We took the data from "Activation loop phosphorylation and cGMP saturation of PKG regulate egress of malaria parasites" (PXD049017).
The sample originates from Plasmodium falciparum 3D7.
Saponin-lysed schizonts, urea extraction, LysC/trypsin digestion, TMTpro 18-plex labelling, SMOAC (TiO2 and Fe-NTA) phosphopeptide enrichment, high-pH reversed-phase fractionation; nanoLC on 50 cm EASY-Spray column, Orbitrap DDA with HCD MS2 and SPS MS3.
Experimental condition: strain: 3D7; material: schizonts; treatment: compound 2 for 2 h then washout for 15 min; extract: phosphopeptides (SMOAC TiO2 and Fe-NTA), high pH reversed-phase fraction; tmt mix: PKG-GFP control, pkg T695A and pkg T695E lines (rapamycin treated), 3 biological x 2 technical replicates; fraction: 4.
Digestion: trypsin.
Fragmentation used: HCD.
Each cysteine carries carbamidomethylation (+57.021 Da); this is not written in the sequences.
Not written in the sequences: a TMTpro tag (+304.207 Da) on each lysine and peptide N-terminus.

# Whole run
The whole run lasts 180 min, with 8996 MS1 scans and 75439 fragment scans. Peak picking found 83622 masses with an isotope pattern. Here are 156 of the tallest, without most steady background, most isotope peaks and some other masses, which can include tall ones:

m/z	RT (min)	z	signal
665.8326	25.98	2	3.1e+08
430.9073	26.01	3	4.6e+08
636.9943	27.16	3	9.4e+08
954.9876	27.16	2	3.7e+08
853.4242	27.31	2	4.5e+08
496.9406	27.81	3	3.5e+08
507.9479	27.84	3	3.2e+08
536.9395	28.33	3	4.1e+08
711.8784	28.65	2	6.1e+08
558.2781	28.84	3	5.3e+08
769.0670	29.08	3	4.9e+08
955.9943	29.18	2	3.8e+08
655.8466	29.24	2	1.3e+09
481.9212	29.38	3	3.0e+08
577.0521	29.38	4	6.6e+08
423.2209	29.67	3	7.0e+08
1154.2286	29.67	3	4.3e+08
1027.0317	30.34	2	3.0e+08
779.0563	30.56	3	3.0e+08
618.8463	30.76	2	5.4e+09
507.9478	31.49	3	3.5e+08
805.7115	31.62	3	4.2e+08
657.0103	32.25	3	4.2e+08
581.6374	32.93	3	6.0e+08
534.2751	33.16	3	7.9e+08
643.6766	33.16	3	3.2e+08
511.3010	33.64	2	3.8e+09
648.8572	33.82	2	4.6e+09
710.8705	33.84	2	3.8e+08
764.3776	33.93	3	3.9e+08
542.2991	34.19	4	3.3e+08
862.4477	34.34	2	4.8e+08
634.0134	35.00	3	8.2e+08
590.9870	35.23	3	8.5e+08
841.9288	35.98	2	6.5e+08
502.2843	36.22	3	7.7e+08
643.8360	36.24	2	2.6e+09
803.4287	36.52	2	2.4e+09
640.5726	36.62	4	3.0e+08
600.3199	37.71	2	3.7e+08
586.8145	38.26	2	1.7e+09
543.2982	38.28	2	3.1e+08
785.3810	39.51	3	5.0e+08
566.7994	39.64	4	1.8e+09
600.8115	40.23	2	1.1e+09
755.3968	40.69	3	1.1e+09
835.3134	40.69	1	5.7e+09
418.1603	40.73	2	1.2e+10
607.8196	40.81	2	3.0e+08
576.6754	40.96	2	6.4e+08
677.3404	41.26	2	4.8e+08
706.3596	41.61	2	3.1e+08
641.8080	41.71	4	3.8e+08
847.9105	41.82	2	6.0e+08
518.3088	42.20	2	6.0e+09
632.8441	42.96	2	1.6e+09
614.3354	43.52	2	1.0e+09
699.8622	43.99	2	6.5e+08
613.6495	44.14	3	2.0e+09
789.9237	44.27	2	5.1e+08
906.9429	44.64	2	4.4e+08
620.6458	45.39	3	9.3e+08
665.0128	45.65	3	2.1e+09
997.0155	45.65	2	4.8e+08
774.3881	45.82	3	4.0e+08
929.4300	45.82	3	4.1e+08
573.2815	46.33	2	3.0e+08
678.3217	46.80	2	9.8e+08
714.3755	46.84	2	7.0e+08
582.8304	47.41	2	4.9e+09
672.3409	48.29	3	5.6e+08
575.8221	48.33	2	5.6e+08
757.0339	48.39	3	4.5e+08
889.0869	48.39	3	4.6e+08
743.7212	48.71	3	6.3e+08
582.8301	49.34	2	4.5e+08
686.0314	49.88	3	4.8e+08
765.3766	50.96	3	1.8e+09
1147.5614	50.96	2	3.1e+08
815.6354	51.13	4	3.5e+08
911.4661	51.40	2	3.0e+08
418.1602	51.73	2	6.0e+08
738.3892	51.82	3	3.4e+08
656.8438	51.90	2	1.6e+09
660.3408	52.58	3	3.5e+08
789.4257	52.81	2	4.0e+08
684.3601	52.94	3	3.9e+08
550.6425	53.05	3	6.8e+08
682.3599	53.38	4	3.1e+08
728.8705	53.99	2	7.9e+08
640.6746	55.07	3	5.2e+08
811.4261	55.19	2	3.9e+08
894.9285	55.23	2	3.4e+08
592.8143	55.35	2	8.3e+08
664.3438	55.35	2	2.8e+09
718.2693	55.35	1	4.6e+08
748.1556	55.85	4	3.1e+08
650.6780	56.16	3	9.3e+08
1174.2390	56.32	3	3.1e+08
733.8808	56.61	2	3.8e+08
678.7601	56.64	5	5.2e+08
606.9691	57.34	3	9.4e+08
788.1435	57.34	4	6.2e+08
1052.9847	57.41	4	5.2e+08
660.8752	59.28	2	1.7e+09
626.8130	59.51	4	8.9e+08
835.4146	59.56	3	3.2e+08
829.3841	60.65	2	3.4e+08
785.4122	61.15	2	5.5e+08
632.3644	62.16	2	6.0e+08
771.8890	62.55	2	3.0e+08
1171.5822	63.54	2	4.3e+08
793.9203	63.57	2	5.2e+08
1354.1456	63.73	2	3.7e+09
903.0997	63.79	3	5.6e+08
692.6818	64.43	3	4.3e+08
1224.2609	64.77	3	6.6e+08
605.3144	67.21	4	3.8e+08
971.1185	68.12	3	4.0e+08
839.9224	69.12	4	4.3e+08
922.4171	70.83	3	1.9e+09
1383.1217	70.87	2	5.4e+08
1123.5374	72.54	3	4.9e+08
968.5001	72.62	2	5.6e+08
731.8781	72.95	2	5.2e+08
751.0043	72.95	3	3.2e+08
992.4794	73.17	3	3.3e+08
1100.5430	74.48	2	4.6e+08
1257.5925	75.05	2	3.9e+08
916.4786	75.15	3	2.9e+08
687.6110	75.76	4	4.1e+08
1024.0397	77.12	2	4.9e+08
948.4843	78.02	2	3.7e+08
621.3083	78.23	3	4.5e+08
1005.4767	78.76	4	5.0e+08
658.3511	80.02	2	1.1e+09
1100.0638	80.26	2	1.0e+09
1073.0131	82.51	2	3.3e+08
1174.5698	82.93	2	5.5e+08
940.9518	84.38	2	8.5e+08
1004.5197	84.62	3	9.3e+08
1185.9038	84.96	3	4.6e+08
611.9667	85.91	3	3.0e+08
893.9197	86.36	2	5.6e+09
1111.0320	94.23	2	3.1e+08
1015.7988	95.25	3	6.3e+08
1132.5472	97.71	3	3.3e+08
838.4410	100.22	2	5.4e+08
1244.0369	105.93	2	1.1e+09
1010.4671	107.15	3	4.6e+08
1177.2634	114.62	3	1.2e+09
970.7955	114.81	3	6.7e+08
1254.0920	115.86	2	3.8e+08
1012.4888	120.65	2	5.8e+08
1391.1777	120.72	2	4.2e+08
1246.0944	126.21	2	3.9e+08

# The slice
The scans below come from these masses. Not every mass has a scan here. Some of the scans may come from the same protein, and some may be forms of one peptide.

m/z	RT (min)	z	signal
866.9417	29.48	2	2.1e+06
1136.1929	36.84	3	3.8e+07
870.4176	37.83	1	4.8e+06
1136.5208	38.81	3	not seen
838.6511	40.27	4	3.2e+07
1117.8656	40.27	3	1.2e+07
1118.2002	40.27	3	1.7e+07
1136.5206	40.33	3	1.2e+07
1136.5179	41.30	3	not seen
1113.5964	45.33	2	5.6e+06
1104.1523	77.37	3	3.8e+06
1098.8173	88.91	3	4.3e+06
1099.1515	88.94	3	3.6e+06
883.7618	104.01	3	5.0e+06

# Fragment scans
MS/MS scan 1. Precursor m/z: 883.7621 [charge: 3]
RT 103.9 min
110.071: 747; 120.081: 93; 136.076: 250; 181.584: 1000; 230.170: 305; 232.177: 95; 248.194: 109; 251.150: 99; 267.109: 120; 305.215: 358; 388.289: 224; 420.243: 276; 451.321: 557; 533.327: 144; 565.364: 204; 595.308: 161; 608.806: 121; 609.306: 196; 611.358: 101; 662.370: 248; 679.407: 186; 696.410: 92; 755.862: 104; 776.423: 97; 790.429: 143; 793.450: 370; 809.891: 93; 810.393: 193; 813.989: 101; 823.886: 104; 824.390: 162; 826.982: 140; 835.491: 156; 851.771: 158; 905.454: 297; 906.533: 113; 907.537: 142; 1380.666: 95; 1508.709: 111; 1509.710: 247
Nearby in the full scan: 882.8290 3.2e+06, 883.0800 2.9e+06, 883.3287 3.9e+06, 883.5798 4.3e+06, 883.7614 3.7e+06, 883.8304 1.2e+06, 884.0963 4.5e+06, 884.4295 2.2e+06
Peak assignments: H immonium 110.071 | Y immonium 136.076 | internal-HI 251.150 | internal-EH 267.109 | tag ion 305.215 | b1+ 420.243 | y1+ 451.321 | b2+ 533.327 | y2+ 565.364 | b3+ 662.370 | y3+ 679.407 | y4-NH3+ 776.423 | b4+ 790.429 | y4+ 793.450 | b5+ 905.454 | y5+ 906.533 | b10-H3PO4+ 1508.709
Shortlist:
* DLEQDIS(ph)EYEHINNNK	98%

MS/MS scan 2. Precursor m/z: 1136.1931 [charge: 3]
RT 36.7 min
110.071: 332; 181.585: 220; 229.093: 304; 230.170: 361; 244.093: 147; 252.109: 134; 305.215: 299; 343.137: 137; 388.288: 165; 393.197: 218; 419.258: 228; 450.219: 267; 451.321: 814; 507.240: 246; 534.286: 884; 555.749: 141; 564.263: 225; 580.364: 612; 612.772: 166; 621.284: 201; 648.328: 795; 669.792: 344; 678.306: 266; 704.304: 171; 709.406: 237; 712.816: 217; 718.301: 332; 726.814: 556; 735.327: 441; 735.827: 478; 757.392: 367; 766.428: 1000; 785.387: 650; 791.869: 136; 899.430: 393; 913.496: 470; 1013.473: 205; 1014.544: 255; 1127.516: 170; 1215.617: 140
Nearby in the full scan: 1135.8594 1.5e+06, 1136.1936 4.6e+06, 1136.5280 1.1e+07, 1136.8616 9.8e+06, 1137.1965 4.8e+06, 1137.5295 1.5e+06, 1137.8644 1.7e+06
Peak assignments: H immonium 110.071 | internal-NN 229.093 | internal-NH 252.109 | tag ion 305.215 | internal-NNN 343.137 | b4++ 393.197 | b1+ 419.258 | b5++ 450.219 | y1+ 451.321 | b6++ 507.240 | b2+ 534.286 | b7-NH3++ 555.749 | b7++ 564.263 | y2+ 580.364 | b8-NH3++ 612.772 | b8++ 621.284 | b3+ 648.328 | b9-NH3++ 669.792 | b9++ 678.306 | y3+ 709.406 | b10-NH3++ 726.814 | b10++ 735.327 | b10++ isotope 735.827 | a4+ 757.392 | y4+ 766.428 | b4+ 785.387 | b11++ 791.869 | b5+ 899.430 | y5+ 913.496 | b6+ 1013.473 | y6+ 1014.544 | b7+ 1127.516 | y8+ 1215.617
Shortlist:
* NDNHNNNNNNISSSSSSSSNTFGEEK	99%

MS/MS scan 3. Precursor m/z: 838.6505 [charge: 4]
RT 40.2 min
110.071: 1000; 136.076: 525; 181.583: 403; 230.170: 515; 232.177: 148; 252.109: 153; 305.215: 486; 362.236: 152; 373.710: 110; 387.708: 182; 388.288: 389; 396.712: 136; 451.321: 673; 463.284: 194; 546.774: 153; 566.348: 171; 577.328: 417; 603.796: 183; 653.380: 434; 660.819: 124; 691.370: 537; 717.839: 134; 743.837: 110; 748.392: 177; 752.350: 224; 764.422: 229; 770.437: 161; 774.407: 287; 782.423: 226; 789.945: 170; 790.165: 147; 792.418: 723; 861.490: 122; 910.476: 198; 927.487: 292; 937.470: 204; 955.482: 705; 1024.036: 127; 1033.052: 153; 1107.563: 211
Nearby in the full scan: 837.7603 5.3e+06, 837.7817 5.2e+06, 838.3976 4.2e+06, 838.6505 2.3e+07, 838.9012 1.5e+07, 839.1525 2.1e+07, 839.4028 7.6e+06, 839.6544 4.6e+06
Peak assignments: H immonium 110.071 | Y immonium 136.076 | internal-HN 252.109 | tag ion 305.215 | b1+ 362.236 | y1+ 451.321 | b2+ 463.284 | b7++ 546.774 | y2+ 566.348 | b3+ 577.328 | b8++ 603.796 | y3+ 653.380 | b9++ 660.819 | b4+ 691.370 | b10++ 717.839 | b11-H3PO4++ 752.350 | a5+ 764.422 | y8-H3PO4++ 770.437 | b5-H2O+ 774.407 | y4+ 782.423 | b5+ 792.418 | y5+ 910.476 | a6+ 927.487 | b6-H2O+ 937.470 | b6+ 955.482 | y7-H3PO4+ 1107.563
Shortlist:
* GTNNTYHNNNS(ph)IKS(ph)QQESDK	99%

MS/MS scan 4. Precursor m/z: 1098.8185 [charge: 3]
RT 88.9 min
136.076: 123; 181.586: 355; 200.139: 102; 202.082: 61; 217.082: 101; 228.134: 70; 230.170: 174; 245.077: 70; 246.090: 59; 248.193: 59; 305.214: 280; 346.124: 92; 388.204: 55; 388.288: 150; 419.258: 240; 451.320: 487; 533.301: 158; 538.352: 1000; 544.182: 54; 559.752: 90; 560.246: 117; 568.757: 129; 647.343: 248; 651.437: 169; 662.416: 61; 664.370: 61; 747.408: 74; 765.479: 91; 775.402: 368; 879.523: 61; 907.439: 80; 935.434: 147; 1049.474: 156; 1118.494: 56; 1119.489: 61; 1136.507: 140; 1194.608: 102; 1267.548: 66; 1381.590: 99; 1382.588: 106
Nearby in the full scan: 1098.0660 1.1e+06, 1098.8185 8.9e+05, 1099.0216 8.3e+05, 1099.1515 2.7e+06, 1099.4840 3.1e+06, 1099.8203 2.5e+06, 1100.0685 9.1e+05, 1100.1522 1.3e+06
Peak assignments: Y immonium 136.076 | internal-NI-CO 200.139 | internal-NS 202.082 | internal-TD 217.082 | internal-NI 228.134 | internal-DE 245.077 | internal-MN 246.090 | tag ion 305.214 | internal-TDE 346.124 | b1+ 419.258 | y1+ 451.320 | b2+ 533.301 | y2+ 538.352 | b3+ 647.343 | y3+ 651.437 | a4+ 747.408 | y4+ 765.479 | b4+ 775.402 | y5+ 879.523 | a5+ 907.439 | b5+ 935.434 | b6+ 1049.474 | b7-H2O+ 1118.494 | b7-NH3+ 1119.489 | b7+ 1136.507 | y8-H3PO4+ 1194.608 | b8+ 1267.548 | b9+ 1381.590 | b9+ isotope 1382.588
Shortlist:
* NNNQCNSMNITDEYMS(ph)DNNISK	90%

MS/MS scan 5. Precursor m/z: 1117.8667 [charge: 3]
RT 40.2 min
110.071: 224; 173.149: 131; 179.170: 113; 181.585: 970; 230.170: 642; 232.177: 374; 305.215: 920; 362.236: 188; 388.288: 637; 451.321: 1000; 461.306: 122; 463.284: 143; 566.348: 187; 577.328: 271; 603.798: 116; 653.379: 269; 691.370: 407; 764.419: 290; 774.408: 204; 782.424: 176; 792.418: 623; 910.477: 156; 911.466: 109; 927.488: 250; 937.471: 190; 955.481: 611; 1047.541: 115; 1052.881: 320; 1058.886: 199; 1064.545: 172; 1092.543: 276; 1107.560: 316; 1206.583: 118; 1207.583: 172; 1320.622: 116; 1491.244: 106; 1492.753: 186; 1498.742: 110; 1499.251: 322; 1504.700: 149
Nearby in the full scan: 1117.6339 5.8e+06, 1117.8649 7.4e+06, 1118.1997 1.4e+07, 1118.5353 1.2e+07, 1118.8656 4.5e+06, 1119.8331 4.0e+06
Same neutral mass as scan 3, in a different charge state and at about the same time. Recurring here: scan 3's b5+, b6+, b8++, y1+, y2+, y3+, y4+ and y5+.
Peak assignments: H immonium 110.071 | tag ion 305.215 | b1+ 362.236 | y1+ 451.321 | b2+ 463.284 | y2+ 566.348 | b3+ 577.328 | b8++ 603.798 | y3+ 653.379 | b4+ 691.370 | y4-H2O+ 764.419 | b5-H2O+ 774.408 | y4+ 782.424 | b5+ 792.418 | y5+ 910.477 | a6+ 927.488 | b6-H2O+ 937.471 | b6+ 955.481 | a7+ 1064.545 | b7+ 1092.543 | y7-H3PO4+ 1107.560 | b8+ 1206.583 | b8+ isotope 1207.583 | b9+ 1320.622
Shortlist:
* GTNNTYHNNNS(ph)IKS(ph)QQESDK	99%

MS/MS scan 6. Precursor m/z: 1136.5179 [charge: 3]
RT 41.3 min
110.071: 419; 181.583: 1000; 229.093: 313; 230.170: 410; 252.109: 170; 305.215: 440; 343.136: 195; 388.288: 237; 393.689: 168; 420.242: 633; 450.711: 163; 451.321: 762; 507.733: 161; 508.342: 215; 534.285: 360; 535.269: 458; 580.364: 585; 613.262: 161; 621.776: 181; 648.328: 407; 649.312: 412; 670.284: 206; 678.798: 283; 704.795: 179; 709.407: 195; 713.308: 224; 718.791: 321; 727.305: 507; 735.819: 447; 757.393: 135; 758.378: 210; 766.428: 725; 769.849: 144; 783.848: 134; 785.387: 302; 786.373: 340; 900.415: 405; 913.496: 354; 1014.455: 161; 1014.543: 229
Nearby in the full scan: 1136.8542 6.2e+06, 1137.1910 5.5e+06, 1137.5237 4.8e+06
Against scan 2, the neutral mass is about 0.97 Da heavier. Recurring here: scan 2's y1+, y2+, y3+, y4+, y5+ and y6+. Shifted by that mass, divided by the ion's charge: scan 2's b1+ to 420.242, b2+ to 535.269, b3+ to 649.312, b4+ to 786.373, b4++ to 393.689.
Peak assignments: H immonium 110.071 | internal-NN 229.093 | internal-NH 252.109 | tag ion 305.215 | internal-NNN 343.136 | b4++ 393.689 | b1+ 420.242 | b5++ 450.711 | y1+ 451.321 | b6++ 507.733 | b2+ 535.269 | y2+ 580.364 | b8-NH3++ 613.262 | b8++ 621.776 | b3+ 649.312 | b9-NH3++ 670.284 | b9++ 678.798 | y3+ 709.407 | b10-NH3++ 727.305 | b10++ 735.819 | a4+ 758.378 | y4+ 766.428 | b11-NH3++ 783.848 | b4+ 786.373 | b5+ 900.415 | y5+ 913.496 | b6+ 1014.455 | y6+ 1014.543
Shortlist:
* N(deam)DNHNNNNNNISSSSSSSSNTFGEEK	80%
* NDN(deam)HNNNNNNISSSSSSSSNTFGEEK	15%
These differ only in where the modification sits.

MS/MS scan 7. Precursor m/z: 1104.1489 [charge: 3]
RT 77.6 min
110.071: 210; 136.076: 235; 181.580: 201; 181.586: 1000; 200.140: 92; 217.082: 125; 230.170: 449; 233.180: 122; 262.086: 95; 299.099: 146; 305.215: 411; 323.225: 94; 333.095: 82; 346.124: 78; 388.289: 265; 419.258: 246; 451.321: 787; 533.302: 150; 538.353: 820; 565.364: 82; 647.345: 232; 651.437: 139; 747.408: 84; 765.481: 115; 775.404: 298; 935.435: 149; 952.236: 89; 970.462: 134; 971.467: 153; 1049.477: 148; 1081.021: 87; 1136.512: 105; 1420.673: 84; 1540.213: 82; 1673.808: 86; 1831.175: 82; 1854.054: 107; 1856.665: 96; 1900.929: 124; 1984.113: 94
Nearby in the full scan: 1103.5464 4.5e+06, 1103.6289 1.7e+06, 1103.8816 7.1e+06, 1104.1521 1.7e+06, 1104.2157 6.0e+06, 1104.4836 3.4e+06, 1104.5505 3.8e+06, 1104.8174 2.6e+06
Compared with scan 4, this peptide measures about 15.99 Da heavier. Shared peaks include that scan's b4+, b5+, b6+, b7+, y1+, y2+, y3+ and y4+.
Peak assignments: Y immonium 136.076 | internal-TD 217.082 | internal-M(ox)N 262.086 | tag ion 305.215 | internal-TDE 346.124 | b1+ 419.258 | y1+ 451.321 | b2+ 533.302 | y2+ 538.353 | b3+ 647.345 | y3+ 651.437 | a4+ 747.408 | y4+ 765.481 | b4+ 775.404 | b5+ 935.435 | b6+ 1049.477 | b7+ 1136.512
Shortlist:
* NNNQCNSM(ox)NITDEYMS(ph)DNNISK	55%
* NNNQCNSMNIT(ph)DEYM(ox)SDNNISK	20%
* NNNQCNSM(ox)NIT(ph)DEYMSDNNISK	10%
* NNNQCNSM(ox)NITDEY(ph)MSDNNISK	10%
These differ only in where the modification sits.

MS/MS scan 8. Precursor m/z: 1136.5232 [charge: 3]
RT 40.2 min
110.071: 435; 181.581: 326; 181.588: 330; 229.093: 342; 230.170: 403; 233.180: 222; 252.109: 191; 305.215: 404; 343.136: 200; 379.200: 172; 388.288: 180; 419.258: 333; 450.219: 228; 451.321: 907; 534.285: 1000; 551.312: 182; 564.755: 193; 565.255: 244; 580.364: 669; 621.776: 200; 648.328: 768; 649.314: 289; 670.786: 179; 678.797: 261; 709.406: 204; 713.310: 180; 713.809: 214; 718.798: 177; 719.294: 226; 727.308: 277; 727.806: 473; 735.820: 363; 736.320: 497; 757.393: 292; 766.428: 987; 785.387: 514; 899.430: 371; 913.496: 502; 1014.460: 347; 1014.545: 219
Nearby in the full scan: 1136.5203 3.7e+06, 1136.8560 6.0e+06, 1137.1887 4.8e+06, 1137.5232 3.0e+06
Against scan 2, the neutral mass is about 0.99 Da heavier. The peaks in common include that scan's b5+, b5++, y1+, y2+, y3+, y4+, y5+ and y6+. Moved by the same mass, divided by the ion's charge: that scan's b6+ to 1014.460, b7++ to 564.755, b8++ to 621.776, b9++ to 678.797, b10++ to 735.820.
Peak assignments: H immonium 110.071 | internal-NN 229.093 | internal-NH 252.109 | tag ion 305.215 | internal-NNN 343.136 | b1+ 419.258 | b5++ 450.219 | y1+ 451.321 | b2+ 534.285 | b7++ 564.755 | b7++ isotope 565.255 | y2+ 580.364 | b8++ 621.776 | b3+ 648.328 | b9++ 678.797 | y3+ 709.406 | b10-NH3++ 727.308 | b10-NH3++ isotope 727.806 | b10++ 735.820 | b10++ isotope 736.320 | a4+ 757.393 | y4+ 766.428 | b4+ 785.387 | b5+ 899.430 | y5+ 913.496 | b6+ 1014.460 | y6+ 1014.545
Shortlist:
* NDNHNN(deam)NNNNISSSSSSSSNTFGEEK	85%
* NDNHNNN(deam)NNNISSSSSSSSNTFGEEK	10%
These differ only in where the modification sits.

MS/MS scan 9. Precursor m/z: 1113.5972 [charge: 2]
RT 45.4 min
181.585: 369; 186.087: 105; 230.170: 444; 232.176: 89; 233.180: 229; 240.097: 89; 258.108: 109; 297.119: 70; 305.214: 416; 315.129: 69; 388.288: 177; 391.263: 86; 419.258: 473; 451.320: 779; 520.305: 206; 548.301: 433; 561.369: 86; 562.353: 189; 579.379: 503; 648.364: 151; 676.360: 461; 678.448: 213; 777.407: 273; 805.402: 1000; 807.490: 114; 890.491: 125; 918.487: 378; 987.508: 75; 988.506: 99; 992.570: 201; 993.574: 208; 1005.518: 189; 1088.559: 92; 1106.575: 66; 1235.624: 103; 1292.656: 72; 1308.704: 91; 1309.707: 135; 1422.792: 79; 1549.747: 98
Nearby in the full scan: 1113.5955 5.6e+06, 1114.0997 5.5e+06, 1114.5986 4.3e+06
Peak assignments: internal-QG 186.087 | internal-EQ-H2O 240.097 | internal-EQ 258.108 | internal-GQE-H2O 297.119 | tag ion 305.214 | internal-GQE 315.129 | a1+ 391.263 | b1+ 419.258 | y1+ 451.320 | a2+ 520.305 | b2+ 548.301 | y2-H2O+ 561.369 | y2-NH3+ 562.353 | y2+ 579.379 | a3+ 648.364 | b3+ 676.360 | y3+ 678.448 | a4+ 777.407 | b4+ 805.402 | y4+ 807.490 | a5+ 890.491 | b5+ 918.487 | b6-H2O+ 987.508 | y6+ 992.570 | y6+ isotope 993.574 | b6+ 1005.518 | b7-H2O+ 1088.559 | b7+ 1106.575 | y9+ 1308.704 | y9+ isotope 1309.707
Shortlist:
* NEQEISTQGQEVQK	99%

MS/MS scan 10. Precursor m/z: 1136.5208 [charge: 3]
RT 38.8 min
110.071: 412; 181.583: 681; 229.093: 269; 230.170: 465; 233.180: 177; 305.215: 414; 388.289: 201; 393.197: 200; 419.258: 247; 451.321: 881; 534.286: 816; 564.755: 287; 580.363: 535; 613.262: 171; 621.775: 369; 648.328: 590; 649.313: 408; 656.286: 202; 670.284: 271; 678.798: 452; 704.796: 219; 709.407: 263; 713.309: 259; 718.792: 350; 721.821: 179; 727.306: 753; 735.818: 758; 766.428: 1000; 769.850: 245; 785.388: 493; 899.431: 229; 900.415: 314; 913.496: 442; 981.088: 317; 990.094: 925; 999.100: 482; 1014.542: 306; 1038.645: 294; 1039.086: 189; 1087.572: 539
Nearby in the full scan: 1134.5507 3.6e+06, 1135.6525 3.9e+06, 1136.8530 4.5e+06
Peak assignments: H immonium 110.071 | internal-NN 229.093 | tag ion 305.215 | b4++ 393.197 | b1+ 419.258 | y1+ 451.321 | b2+ 534.286 | b7++ 564.755 | y2+ 580.363 | b8-NH3++ 613.262 | b8++ 621.775 | b3+ 648.328 | b9-NH3++ 670.284 | b9++ 678.798 | y3+ 709.407 | b10-NH3++ 727.306 | b10++ 735.818 | y4+ 766.428 | b4+ 785.388 | b5+ 900.415 | y5+ 913.496 | y6+ 1014.542
Shortlist:
* NDNHN(deam)NNNNNISSSSSSSSNTFGEEK	45%
* NDNHNN(deam)NNNNISSSSSSSSNTFGEEK	25%
* NDNHNNN(deam)NNNISSSSSSSSNTFGEEK	25%
These differ only in where the modification sits.

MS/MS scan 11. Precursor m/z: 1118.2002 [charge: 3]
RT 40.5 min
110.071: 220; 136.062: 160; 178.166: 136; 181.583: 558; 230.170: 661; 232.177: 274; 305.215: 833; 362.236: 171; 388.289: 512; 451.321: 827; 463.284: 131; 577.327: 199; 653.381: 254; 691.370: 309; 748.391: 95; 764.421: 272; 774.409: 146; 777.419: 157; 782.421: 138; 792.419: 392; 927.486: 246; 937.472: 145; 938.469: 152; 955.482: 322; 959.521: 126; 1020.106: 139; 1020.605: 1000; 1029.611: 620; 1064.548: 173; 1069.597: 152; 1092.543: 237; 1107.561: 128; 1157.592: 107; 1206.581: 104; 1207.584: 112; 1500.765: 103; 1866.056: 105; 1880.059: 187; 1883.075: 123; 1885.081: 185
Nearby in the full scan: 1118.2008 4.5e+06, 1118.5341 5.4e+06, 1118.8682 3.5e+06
Peak assignments: H immonium 110.071 | tag ion 305.215 | b1+ 362.236 | y1+ 451.321 | b2+ 463.284 | b3+ 577.327 | y3+ 653.381 | b4+ 691.370 | a5+ 764.421 | b5-H2O+ 774.409 | y4+ 782.421 | b5+ 792.419 | a6+ 927.486 | b6-H2O+ 937.472 | b6-H2O+ isotope 938.469 | b6+ 955.482 | a7+ 1064.548 | b7+ 1092.543 | y7-H3PO4+ 1107.561 | b8+ 1206.581 | b8+ isotope 1207.584
Shortlist:
* GTNNTYHNNNS(ph)IKS(ph)QQESDK via the M+1 peak	95%

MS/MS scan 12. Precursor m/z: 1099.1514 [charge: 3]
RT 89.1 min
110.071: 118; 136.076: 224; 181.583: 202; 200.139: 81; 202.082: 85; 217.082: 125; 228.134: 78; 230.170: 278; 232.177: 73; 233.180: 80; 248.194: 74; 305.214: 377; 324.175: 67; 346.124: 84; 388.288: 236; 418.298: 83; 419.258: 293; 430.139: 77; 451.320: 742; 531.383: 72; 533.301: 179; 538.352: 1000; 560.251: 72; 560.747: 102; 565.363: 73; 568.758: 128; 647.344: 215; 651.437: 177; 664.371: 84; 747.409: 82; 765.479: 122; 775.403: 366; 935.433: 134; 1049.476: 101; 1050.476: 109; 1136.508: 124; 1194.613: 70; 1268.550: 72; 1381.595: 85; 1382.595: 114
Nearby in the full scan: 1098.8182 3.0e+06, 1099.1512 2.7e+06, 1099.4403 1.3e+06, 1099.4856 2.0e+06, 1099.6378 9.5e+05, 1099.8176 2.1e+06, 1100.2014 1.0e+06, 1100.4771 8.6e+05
Peak assignments: Y immonium 136.076 | internal-NI-CO 200.139 | internal-NS 202.082 | internal-TD 217.082 | internal-NI 228.134 | tag ion 305.214 | internal-TDE 346.124 | b1+ 419.258 | y1+ 451.320 | b2+ 533.301 | y2+ 538.352 | b3+ 647.344 | y3+ 651.437 | a4+ 747.409 | y4+ 765.479 | b4+ 775.403 | b5+ 935.433 | b6+ 1049.476 | b6+ isotope 1050.476 | b7+ 1136.508 | y8-H3PO4+ 1194.613 | b9+ 1381.595 | b9+ isotope 1382.595
Shortlist:
* NNNQCNSMNITDEYMS(ph)DNNISK via the M+1 peak	95%

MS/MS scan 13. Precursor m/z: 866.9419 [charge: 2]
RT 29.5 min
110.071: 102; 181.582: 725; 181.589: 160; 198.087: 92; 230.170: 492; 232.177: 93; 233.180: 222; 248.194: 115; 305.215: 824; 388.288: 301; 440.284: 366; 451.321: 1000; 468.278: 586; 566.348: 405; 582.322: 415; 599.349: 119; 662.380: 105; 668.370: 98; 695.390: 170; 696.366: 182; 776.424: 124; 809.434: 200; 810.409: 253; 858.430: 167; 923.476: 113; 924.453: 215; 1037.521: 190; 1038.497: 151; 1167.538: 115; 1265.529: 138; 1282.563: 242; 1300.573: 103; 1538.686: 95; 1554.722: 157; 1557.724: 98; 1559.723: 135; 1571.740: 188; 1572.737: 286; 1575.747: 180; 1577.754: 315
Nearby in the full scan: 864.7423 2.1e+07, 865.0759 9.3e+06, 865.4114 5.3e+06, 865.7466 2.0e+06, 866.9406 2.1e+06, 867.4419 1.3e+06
Peak assignments: tag ion 305.215 | a1+ 440.284 | y1+ 451.321 | b1+ 468.278 | y2+ 566.348 | b2+ 582.322 | a3+ 668.370 | y3+ 695.390 | b3+ 696.366 | y4+ 809.434 | b4+ 810.409 | precursor-NH3++ 858.430 | y5+ 923.476 | b5+ 924.453 | y6+ 1037.521 | b6+ 1038.497 | b7+ 1167.538 | b8-NH3+ 1265.529 | b8+ 1282.563
Shortlist:
* YNNNNNEDK	99%

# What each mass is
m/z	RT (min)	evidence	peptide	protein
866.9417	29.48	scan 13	YNNNNNEDK	Uncharacterized protein (Q8IEP8)
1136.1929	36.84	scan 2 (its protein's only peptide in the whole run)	NDNHNNNNNNISSSSSSSSNTFGEEK	SUB1 (rests on one peptide)
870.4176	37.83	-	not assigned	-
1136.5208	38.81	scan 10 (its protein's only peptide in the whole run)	NDNHN(deam)NNNNNISSSSSSSSNTFGEEK (site uncertain)	SUB1 (rests on one peptide)
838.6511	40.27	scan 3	GTNNTYHNNNS(ph)IKS(ph)QQESDK	Bromodomain protein 2, putative (Q8I5S4)
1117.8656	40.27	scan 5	GTNNTYHNNNS(ph)IKS(ph)QQESDK	Bromodomain protein 2, putative (Q8I5S4)
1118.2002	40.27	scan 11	GTNNTYHNNNS(ph)IKS(ph)QQESDK via the M+1 peak	Bromodomain protein 2, putative (Q8I5S4)
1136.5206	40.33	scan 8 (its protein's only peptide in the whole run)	NDNHNN(deam)NNNNISSSSSSSSNTFGEEK (site uncertain)	SUB1 (rests on one peptide)
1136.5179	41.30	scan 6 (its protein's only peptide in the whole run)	N(deam)DNHNNNNNNISSSSSSSSNTFGEEK (site uncertain)	SUB1 (rests on one peptide)
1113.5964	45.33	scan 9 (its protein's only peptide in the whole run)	NEQEISTQGQEVQK	Merozoite surface protein 7 (Q8IDX8) (rests on one peptide)
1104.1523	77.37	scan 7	NNNQCNSM(ox)NITDEYMS(ph)DNNISK (site uncertain)	Bromodomain protein 2, putative (Q8I5S4)
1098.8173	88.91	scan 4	NNNQCNSMNITDEYMS(ph)DNNISK	Bromodomain protein 2, putative (Q8I5S4)
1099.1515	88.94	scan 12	NNNQCNSMNITDEYMS(ph)DNNISK via the M+1 peak	Bromodomain protein 2, putative (Q8I5S4)
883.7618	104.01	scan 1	DLEQDIS(ph)EYEHINNNK	Uncharacterized protein (Q8IEP8)

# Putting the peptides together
- Scans 1 and 13: 2 peptides of Uncharacterized protein (PF3D7_1306700, Q8IEP8). These scans cover residues 161-185 of its 359 residues.
- Scans 3, 4, 5, 7, 11 and 12: 2 peptides of Bromodomain protein 2, putative (PF3D7_1212900, Q8I5S4). These scans cover residues 160-181 and 376-395 of its 1088 residues.